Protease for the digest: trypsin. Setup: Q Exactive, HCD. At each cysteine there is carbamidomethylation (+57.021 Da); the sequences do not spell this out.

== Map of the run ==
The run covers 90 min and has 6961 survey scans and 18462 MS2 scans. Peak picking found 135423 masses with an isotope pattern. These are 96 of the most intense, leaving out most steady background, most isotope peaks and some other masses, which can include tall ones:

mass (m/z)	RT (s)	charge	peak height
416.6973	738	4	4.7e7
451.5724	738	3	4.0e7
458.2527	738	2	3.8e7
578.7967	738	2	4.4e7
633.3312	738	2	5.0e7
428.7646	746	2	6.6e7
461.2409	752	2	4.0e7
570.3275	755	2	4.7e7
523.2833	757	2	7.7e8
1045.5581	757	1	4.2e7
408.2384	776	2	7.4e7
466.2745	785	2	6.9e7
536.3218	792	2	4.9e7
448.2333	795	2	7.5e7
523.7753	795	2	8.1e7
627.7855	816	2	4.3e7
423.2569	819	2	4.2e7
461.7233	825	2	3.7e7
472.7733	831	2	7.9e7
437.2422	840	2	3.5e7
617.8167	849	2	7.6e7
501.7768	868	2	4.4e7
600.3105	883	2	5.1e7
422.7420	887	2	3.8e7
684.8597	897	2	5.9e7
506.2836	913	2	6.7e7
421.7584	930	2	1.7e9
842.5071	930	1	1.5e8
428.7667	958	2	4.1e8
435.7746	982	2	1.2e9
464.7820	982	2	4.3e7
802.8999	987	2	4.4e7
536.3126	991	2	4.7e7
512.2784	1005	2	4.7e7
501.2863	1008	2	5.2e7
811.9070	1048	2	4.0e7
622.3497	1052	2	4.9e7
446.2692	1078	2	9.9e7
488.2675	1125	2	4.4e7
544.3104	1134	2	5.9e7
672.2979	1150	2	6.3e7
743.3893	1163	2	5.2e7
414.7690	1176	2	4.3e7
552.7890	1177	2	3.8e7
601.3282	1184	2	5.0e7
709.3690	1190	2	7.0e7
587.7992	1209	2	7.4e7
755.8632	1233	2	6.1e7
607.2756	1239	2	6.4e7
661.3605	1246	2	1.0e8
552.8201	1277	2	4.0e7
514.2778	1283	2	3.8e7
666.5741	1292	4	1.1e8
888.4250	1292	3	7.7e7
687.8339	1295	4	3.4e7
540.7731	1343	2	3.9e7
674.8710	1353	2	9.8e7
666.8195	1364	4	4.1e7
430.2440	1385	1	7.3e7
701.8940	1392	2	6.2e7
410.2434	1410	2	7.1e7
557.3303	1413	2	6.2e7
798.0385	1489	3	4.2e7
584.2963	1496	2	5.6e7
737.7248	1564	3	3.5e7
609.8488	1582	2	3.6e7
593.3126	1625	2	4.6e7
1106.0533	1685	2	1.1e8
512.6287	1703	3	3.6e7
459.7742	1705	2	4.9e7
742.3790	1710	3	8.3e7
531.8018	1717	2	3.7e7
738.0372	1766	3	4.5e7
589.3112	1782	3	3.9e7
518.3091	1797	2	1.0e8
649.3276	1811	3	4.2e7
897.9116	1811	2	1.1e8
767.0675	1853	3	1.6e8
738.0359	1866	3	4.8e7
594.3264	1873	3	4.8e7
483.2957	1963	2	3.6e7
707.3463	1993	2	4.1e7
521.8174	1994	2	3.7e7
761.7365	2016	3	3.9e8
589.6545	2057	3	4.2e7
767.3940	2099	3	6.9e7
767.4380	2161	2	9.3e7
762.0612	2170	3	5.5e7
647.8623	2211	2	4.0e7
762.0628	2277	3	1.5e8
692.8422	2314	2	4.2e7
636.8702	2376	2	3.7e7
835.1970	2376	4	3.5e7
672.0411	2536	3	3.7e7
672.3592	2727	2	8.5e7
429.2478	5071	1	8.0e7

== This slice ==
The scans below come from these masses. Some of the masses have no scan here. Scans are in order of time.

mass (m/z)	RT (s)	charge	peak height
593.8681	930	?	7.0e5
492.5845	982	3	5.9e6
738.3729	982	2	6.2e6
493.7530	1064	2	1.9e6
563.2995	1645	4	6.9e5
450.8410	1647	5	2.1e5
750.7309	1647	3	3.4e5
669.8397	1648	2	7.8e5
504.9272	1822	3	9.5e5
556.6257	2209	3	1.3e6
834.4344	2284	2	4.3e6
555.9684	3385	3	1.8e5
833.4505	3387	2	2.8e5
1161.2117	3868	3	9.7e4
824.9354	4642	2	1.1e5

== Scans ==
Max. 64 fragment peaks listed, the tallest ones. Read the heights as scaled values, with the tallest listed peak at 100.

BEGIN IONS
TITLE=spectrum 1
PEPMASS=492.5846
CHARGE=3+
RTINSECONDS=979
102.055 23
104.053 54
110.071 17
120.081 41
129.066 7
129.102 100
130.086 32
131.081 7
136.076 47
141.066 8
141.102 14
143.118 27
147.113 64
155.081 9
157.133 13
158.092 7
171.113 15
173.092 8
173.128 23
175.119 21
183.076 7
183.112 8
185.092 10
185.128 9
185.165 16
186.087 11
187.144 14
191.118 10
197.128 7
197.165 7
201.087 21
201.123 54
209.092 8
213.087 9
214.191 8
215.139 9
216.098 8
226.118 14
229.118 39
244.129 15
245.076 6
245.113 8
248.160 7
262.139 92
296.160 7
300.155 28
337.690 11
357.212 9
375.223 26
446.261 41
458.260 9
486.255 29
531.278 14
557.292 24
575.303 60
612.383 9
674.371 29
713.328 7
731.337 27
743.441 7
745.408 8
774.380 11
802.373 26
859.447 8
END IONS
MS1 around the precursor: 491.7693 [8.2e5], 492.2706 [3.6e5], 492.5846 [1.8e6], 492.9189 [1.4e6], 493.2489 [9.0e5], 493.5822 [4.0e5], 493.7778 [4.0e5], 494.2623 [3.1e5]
Candidate peptides:
- KIDEMGGAVEAIDK - firm
Assignments:
imm(E) 102.055
imm(M) 104.053
internal GA 129.066
y(1)-H2O 129.102
y(1)-NH3 130.086
internal AV-CO 143.118
y(1) 147.113
internal AI-CO 157.133
internal AV 171.113
internal EA-CO 173.092
internal EA-H2O 183.076
internal AI 185.128
internal GGA 186.087
internal EA 201.087
internal ID-CO 201.123
a(2) 214.191
internal ID 229.118
y(2)-H2O 244.129
internal DE 245.076
y(2)-NH3 245.113
y(2) 262.139
internal AVE 300.155
y(6)^2 337.690
b(3) 357.212
y(3) 375.223
y(4) 446.261
a(4) 458.260
b(4) 486.255
y(5)-H2O 557.292
y(5) 575.303
y(6) 674.371
b(7)-H2O 713.328
b(7) 731.337
y(7) 745.408
a(8) 774.380
b(8) 802.373
y(9) 859.447

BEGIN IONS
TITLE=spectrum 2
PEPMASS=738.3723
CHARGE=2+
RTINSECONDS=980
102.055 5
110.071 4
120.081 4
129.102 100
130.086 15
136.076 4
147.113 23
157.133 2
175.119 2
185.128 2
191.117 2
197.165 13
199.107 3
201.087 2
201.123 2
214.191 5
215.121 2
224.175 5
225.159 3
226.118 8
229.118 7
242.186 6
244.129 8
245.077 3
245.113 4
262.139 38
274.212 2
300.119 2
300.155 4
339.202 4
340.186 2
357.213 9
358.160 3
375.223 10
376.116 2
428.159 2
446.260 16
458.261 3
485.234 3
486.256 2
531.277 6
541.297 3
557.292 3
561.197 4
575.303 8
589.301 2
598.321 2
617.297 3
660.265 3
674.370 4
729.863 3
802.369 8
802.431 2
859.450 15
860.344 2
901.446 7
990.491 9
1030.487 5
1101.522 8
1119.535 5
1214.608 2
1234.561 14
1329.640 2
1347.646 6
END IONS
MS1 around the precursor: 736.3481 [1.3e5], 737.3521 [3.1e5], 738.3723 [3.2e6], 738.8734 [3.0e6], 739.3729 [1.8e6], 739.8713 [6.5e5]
The same neutral mass as scan 1, in a different charge state and at about the same time. Shared peaks include scan 1's b(8), y(1), y(2), y(3), y(4), y(5), y(6) and y(9).
Candidate peptides:
- KIDEMGGAVEAIDK - firm
Assignments:
imm(E) 102.055
y(1)-H2O 129.102
y(1)-NH3 130.086
y(1) 147.113
internal AI-CO 157.133
internal AI 185.128
internal EA 201.087
internal ID-CO 201.123
a(2) 214.191
b(2)-H2O 224.175
b(2)-NH3 225.159
internal ID 229.118
b(2) 242.186
y(2)-H2O 244.129
internal DE 245.077
y(2)-NH3 245.113
y(2) 262.139
internal AVE 300.155
b(3)-H2O 339.202
b(3)-NH3 340.186
b(3) 357.213
internal IDE 358.160
y(3) 375.223
internal DEM 376.116
y(4) 446.260
a(4) 458.261
b(4) 486.256
y(5)-H2O 557.292
y(5) 575.303
a(5) 589.301
b(5) 617.297
y(6) 674.370
parent-NH3^2 729.863
b(8) 802.369
y(8) 802.431
y(9) 859.450
b(9) 901.446
y(10) 990.491
b(10) 1030.487
b(11) 1101.522
y(11) 1119.535
b(12) 1214.608
y(12) 1234.561
b(13) 1329.640
y(13) 1347.646

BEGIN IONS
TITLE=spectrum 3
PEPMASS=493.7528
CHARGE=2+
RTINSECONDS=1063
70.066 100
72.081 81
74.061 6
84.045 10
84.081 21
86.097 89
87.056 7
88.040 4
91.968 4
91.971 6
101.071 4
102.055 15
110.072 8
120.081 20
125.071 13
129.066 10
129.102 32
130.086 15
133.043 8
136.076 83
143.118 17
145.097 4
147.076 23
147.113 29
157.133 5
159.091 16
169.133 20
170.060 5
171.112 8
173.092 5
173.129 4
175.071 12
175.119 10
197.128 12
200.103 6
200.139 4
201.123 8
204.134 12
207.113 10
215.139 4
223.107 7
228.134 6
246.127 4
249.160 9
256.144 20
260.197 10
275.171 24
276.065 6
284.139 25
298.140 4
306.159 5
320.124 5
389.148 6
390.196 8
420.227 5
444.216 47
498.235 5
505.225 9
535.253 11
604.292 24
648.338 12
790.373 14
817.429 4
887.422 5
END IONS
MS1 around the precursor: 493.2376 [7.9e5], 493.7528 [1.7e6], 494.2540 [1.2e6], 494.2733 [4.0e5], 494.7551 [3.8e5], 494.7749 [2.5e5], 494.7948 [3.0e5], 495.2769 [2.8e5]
Candidate peptides:
- VPWVDDAGK - firm
Assignments:
imm(P) 70.066
imm(V) 72.081
imm(K-NH3) 84.081
imm(D) 88.040
internal AG-CO 101.071
internal AG 129.066
y(1)-H2O 129.102
y(1)-NH3 130.086
y(1) 147.113
imm(W) 159.091
a(2) 169.133
b(2) 197.128
y(2) 204.134
internal PW-CO 256.144
y(3) 275.171
internal PW 284.139
y(4) 390.196
y(8)^2 444.216
internal PWVD 498.235
y(5) 505.225
y(6) 604.292
y(7) 790.373
y(8) 887.422

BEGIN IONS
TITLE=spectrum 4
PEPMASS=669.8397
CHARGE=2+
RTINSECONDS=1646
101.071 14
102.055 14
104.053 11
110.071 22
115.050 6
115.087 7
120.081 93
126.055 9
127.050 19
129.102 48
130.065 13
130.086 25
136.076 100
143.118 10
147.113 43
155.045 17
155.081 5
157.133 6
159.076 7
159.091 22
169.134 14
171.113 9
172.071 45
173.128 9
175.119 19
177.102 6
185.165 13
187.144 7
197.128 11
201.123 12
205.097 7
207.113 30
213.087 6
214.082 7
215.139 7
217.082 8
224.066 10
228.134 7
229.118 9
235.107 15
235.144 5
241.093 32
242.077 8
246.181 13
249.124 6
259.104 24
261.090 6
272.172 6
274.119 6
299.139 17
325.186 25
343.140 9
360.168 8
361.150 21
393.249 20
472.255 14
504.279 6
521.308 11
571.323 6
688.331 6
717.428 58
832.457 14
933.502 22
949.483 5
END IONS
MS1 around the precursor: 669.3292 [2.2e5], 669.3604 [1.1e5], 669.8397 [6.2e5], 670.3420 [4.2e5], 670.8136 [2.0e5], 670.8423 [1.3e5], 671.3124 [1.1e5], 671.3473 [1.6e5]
Candidate peptides:
- GNSFTDPVQFVK - firm
Assignments:
imm(Q) 101.071
imm(F) 120.081
y(1)-H2O 129.102
y(1)-NH3 130.086
y(1) 147.113
b(2)-NH3 155.045
b(2) 172.071
b(3)-H2O 241.093
b(3)-NH3 242.077
y(2) 246.181
b(3) 259.104
internal PVQ 325.186
y(3) 393.249
internal PVQF 472.255
y(4)-NH3 504.279
y(4) 521.308
internal PVQFV 571.323
y(6) 717.428
y(7) 832.457
y(8) 933.502

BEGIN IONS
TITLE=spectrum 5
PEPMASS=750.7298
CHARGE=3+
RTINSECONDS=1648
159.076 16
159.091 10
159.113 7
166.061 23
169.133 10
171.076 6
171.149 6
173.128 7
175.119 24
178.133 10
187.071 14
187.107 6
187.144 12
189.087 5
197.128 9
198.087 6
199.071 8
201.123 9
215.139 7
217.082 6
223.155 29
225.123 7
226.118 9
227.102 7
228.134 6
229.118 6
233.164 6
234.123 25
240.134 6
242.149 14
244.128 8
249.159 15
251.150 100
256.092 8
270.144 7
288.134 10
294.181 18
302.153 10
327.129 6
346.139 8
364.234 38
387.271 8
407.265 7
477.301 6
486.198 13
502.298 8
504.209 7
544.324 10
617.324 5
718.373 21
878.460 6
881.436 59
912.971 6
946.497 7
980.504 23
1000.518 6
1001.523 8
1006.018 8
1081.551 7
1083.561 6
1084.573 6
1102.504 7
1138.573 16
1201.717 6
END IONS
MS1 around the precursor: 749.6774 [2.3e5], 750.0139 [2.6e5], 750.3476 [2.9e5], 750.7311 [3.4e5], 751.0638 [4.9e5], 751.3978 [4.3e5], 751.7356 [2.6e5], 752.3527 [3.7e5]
Candidate peptides:
- LHLMGLTSTGGVHSSLDHLFK - good
Assignments:
a(2) 223.155
b(2) 251.150
y(2) 294.181
internal LMG 302.153
b(3) 364.234
y(3) 407.265
y(4) 544.324
y(17)^2 878.460
y(8) 946.497
y(19)^2 1000.518
y(9) 1083.561
y(9) M+1 1084.573

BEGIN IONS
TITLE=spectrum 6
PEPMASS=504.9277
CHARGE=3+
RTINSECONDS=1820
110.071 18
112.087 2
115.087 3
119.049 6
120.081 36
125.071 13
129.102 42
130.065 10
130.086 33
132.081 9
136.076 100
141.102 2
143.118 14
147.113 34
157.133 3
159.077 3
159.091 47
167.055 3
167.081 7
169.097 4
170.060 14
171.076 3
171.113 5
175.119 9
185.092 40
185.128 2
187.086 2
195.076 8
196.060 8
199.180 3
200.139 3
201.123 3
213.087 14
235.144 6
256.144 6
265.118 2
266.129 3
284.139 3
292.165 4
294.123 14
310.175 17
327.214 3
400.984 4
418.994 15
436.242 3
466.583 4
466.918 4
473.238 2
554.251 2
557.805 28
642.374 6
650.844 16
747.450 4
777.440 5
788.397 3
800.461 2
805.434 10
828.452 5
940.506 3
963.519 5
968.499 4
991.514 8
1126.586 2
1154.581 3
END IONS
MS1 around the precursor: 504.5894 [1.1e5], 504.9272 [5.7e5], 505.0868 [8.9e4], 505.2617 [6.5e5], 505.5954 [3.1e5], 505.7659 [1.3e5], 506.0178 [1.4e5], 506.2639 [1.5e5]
Candidate peptides:
- DPWGIRPAFYYK - firm
Assignments:
imm(R-NH3) 112.087
imm(F) 120.081
y(1)-H2O 129.102
y(1)-NH3 130.086
imm(Y) 136.076
internal PA-CO 141.102
internal GI-CO 143.118
y(1) 147.113
imm(W) 159.091
internal PA 169.097
internal GI 171.113
a(2) 185.092
b(2)-H2O 195.076
b(2) 213.087
internal PW-CO 256.144
internal PW 284.139
y(2)-H2O 292.165
y(2) 310.175
internal GIR 327.214
y(11)^3 466.583
y(11)^3 M+1 466.918
y(3) 473.238
y(9)^2 557.805
y(10)^2 650.844
y(6) 788.397

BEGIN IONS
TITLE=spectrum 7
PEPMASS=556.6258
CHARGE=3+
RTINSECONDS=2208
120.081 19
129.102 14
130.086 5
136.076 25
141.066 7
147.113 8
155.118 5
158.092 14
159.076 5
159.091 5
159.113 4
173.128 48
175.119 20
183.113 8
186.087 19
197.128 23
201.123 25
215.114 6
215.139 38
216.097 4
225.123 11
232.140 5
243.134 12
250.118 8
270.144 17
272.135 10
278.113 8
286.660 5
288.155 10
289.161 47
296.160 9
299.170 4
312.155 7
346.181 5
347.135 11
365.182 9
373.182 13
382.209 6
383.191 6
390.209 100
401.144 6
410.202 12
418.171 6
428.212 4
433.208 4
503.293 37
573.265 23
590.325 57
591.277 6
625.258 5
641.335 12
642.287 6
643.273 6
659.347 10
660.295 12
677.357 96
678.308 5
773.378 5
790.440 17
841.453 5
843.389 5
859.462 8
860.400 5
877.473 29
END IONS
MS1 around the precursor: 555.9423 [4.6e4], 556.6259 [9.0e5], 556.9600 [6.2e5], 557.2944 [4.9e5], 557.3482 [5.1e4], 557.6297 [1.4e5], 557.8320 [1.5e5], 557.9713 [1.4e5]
Candidate peptides:
- ELANYSISLSSLTGGR - tentative
- ELANYSISLSSITGGR - tentative
Leucine and isoleucine cannot be told apart here.
Assignments for the leading candidate:
imm(Y) 136.076
internal TG-H2O 141.066
y(1)-NH3 158.092
internal TG 159.076
internal SI-CO 173.128
y(1) 175.119
internal SI-H2O 183.113
internal AN 186.087
internal SI 201.123
y(2)-NH3 215.114
a(2) 215.139
internal TGG 216.097
b(2)-H2O 225.123
y(2) 232.140
b(2) 243.134
internal NY-CO 250.118
internal SIS-H2O 270.144
y(3)-NH3 272.135
internal NY 278.113
y(6)-H2O^2 286.660
internal SIS 288.155
y(3) 289.161
b(3)-H2O 296.160
internal LAN 299.170
y(4)-NH3 373.182
y(4) 390.209
b(4)-H2O 410.202
b(4) 428.212
y(5) 503.293
b(5)-H2O 573.265
y(6) 590.325
b(5) 591.277
y(7)-H2O 659.347
b(6)-H2O 660.295
y(7) 677.357
b(6) 678.308
b(7)-H2O 773.378
y(8) 790.440
y(9)-H2O 859.462
y(9) 877.473

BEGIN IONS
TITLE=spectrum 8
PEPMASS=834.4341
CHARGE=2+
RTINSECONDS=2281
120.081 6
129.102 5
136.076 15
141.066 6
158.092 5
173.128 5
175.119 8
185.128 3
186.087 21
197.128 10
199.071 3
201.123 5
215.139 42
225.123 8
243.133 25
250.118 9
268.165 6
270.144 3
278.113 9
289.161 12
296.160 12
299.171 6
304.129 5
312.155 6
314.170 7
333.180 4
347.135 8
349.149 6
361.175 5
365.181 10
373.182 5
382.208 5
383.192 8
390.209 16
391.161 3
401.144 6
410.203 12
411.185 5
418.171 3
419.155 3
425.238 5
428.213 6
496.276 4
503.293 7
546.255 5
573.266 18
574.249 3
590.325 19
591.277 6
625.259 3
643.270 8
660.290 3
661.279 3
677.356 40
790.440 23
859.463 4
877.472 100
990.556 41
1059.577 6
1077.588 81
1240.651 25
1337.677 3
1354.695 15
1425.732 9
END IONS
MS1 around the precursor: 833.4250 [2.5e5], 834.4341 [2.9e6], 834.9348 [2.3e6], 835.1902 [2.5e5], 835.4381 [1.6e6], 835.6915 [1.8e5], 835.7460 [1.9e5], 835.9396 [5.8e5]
Candidate peptides:
- ELANYSISLSSLTGGR - tentative
- ELANYSISLSSITGGR - tentative
Leucine and isoleucine cannot be told apart here.
Assignments for the leading candidate:
imm(Y) 136.076
y(1)-NH3 158.092
internal SI-CO 173.128
y(1) 175.119
internal LA 185.128
internal AN 186.087
internal SI 201.123
a(2) 215.139
b(2)-H2O 225.123
b(2) 243.133
internal NY-CO 250.118
internal NY 278.113
y(3) 289.161
b(3)-H2O 296.160
internal LAN 299.171
b(3) 314.170
internal ANY 349.149
y(4)-NH3 373.182
y(4) 390.209
b(4)-H2O 410.203
b(4)-NH3 411.185
b(4) 428.213
y(5) 503.293
b(5)-H2O 573.266
b(5)-NH3 574.249
y(6) 590.325
b(5) 591.277
b(6)-NH3 661.279
y(7) 677.356
y(8) 790.440
y(9)-H2O 859.463
y(9) 877.472
y(10) 990.556
y(11)-H2O 1059.577
y(11) 1077.588
y(12) 1240.651
y(13)-NH3 1337.677
y(13) 1354.695
y(14) 1425.732

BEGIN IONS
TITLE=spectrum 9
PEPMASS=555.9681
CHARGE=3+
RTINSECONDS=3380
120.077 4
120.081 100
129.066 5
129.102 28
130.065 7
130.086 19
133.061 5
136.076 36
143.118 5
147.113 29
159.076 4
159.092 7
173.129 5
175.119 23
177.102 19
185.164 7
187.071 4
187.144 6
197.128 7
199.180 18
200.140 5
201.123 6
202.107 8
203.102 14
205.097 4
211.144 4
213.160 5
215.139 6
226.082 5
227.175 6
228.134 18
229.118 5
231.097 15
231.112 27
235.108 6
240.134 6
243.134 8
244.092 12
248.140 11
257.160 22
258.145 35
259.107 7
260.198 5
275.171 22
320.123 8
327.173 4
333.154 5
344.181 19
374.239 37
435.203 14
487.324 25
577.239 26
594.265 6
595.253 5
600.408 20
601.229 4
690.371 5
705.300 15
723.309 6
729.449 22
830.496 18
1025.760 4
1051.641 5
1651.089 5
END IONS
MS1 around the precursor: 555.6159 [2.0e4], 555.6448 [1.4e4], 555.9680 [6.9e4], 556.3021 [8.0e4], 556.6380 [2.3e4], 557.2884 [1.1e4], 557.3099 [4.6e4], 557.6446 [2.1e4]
Candidate peptides:
- QFGFDQLTELLVQK - firm
Assignments:
imm(F) 120.081
y(1)-H2O 129.102
y(1)-NH3 130.086
y(1) 147.113
internal FG-CO 177.102
internal LV-CO 185.164
internal LT-CO 187.144
internal LT-H2O 197.128
internal LL-CO 199.180
internal VQ-CO 200.140
internal TE-CO 203.102
internal FG 205.097
internal LV 213.160
internal LT 215.139
internal LL 227.175
internal VQ 228.134
internal TE 231.097
internal EL 243.134
internal DQ 244.092
a(2) 248.140
y(2)-H2O 257.160
y(2)-NH3 258.145
b(2)-NH3 259.107
y(2) 275.171
internal GFD 320.123
b(3) 333.154
internal LTE 344.181
y(3) 374.239
y(4) 487.324
b(5)-H2O 577.239
b(5) 595.253
y(5) 600.408
b(6)-H2O 705.300
b(6) 723.309
y(6) 729.449
y(7) 830.496

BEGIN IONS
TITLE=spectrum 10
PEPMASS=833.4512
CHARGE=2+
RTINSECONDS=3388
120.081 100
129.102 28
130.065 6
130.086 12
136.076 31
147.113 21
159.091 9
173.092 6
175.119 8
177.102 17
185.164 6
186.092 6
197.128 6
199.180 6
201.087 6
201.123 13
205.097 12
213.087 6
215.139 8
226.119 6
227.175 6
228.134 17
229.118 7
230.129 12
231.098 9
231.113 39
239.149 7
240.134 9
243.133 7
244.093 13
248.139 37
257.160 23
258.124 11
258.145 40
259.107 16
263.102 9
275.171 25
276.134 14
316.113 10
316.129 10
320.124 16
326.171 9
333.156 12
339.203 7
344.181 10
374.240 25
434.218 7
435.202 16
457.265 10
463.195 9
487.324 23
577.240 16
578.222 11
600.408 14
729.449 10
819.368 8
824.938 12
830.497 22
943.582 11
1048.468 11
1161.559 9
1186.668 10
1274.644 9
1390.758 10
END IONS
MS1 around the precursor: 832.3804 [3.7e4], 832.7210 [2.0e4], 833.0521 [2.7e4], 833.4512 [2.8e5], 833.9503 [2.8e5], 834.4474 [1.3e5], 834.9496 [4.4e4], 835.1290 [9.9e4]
Same neutral mass as scan 9, in a different charge state and at about the same time. Recurring here: scan 9's b(3), y(1), y(2), y(3), y(4), y(5), y(6) and y(7).
Candidate peptides:
- QFGFDQLTELLVQK - firm
Assignments:
imm(F) 120.081
y(1)-H2O 129.102
y(1)-NH3 130.086
y(1) 147.113
internal FG-CO 177.102
internal LT-H2O 197.128
internal LL-CO 199.180
internal FG 205.097
internal TE-H2O 213.087
internal LT 215.139
internal LL 227.175
internal VQ 228.134
internal TE 231.098
internal EL 243.133
internal DQ 244.093
a(2) 248.139
y(2)-H2O 257.160
b(2)-H2O 258.124
y(2)-NH3 258.145
b(2)-NH3 259.107
internal FD 263.102
y(2) 275.171
b(2) 276.134
b(3)-NH3 316.129
internal GFD 320.124
internal LTE-H2O 326.171
b(3) 333.156
internal LTE 344.181
y(3) 374.240
internal LTEL 457.265
b(4)-NH3 463.195
y(4) 487.324
b(5)-H2O 577.240
b(5)-NH3 578.222
y(5) 600.408
y(6) 729.449
b(7)-NH3 819.368
parent-NH3^2 824.938
y(7) 830.497
y(8) 943.582
b(9)-H2O 1048.468
b(10)-H2O 1161.559
y(10) 1186.668
b(11)-H2O 1274.644
y(12) 1390.758

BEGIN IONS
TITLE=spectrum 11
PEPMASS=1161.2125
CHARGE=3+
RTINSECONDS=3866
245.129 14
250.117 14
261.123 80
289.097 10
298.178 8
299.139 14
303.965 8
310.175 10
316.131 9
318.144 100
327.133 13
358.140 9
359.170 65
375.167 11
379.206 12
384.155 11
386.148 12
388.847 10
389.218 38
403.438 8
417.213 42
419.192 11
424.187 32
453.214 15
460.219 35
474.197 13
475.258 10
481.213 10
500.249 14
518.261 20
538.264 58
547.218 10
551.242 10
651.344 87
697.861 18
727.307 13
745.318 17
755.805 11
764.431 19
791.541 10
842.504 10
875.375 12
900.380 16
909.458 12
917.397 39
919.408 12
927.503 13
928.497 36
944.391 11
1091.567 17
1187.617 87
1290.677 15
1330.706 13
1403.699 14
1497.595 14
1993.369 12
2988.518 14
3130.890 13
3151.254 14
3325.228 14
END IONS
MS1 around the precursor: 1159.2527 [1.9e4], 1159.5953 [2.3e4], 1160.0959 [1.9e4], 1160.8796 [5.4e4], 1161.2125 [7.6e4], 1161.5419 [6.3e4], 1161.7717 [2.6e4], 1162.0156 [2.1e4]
Candidate peptides:
- DLNDPFNTPGYYYTPYGVTN[Deamidated]PYYILNNYK selected as M+1 - tentative
- DLNDPFNTPGYYYTPYGVTNPYYILNNYK selected as M+2 - speculative
The extra dalton could be deamidation or an isotope peak.
Assignments for the leading candidate:
y(4)-NH3^2 261.123
y(2) 310.175
internal PGY 318.144
internal NDP 327.133
internal PFN 359.170
internal GYY 384.155
internal PYGV 417.213
internal TPGY 419.192
internal PYY 424.187
internal PFNT 460.219
internal NDPF 474.197
internal PYGVT 518.261
y(4) 538.264
internal GYYY 547.218
y(5) 651.344
internal PGYYYT 745.318
y(6) 764.431
b(8)-NH3 900.380
b(8) 917.397
y(7) 927.503
y(9) 1187.617
y(11) 1403.699

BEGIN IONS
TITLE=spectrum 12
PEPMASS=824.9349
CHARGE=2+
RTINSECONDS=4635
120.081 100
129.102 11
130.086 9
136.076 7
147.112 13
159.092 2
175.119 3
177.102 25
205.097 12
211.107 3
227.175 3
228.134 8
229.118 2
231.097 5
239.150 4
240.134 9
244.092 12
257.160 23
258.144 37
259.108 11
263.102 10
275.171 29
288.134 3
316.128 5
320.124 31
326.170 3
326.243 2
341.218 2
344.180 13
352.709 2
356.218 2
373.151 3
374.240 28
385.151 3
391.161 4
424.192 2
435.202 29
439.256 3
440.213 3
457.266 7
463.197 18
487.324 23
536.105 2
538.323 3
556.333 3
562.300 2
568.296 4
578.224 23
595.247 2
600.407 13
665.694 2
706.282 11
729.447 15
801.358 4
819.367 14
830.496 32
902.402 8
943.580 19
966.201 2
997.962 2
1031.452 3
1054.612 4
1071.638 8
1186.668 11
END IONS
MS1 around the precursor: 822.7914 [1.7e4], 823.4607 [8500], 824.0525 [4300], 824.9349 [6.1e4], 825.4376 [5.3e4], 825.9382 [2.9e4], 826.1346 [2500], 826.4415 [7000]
Compared with scan 9, the neutral mass is about 17.03 Da lighter. The peaks in common include that scan's y(1), y(2), y(3), y(4), y(5), y(6) and y(7). Shifted by that mass: scan 9's b(3) to 316.128, b(5) to 578.224, b(6) to 706.282.
Candidate peptides:
- [Gln->pyro-Glu]-QFGFDQLTELLVQK - firm
Assignments:
imm(F) 120.081
y(1)-H2O 129.102
y(1)-NH3 130.086
y(1) 147.112
internal FG-CO 177.102
internal FG 205.097
internal LL 227.175
internal VQ 228.134
internal TE 231.097
internal DQ 244.092
y(2)-H2O 257.160
y(2)-NH3 258.144
b(2) 259.108
internal FD 263.102
y(2) 275.171
a(3) 288.134
b(3) 316.128
internal GFD 320.124
internal LTE-H2O 326.170
internal LLV 326.243
internal LVQ 341.218
internal LTE 344.180
internal ELL 356.218
y(3) 374.240
internal FDQ 391.161
a(4) 435.202
internal LTEL 457.266
b(4) 463.197
y(4) 487.324
b(5) 578.224
y(5) 600.407
b(6) 706.282
y(6) 729.447
b(7)-H2O 801.358
b(7) 819.367
y(7) 830.496
b(8)-H2O 902.402
y(8) 943.580
b(9)-H2O 1031.452
y(9)-NH3 1054.612
y(9) 1071.638
y(10) 1186.668

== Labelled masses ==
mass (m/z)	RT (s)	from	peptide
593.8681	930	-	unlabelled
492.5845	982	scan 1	KIDEMGGAVEAIDK
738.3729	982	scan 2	KIDEMGGAVEAIDK
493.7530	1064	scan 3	VPWVDDAGK
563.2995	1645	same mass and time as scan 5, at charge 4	LHLMGLTSTGGVHSSLDHLFK
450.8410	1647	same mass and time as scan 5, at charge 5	LHLMGLTSTGGVHSSLDHLFK
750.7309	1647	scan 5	LHLMGLTSTGGVHSSLDHLFK
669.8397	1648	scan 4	GNSFTDPVQFVK
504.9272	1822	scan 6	DPWGIRPAFYYK
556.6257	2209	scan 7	ELANYSISLSSLTGGR (I or L uncertain)
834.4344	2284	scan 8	ELANYSISLSSLTGGR (I or L uncertain)
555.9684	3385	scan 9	QFGFDQLTELLVQK
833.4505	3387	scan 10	QFGFDQLTELLVQK
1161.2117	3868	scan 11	DLNDPFNTPGYYYTPYGVTN[Deamidated]PYYILNNYK selected as M+1 (uncertain)
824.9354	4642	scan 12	[Gln->pyro-Glu]-QFGFDQLTELLVQK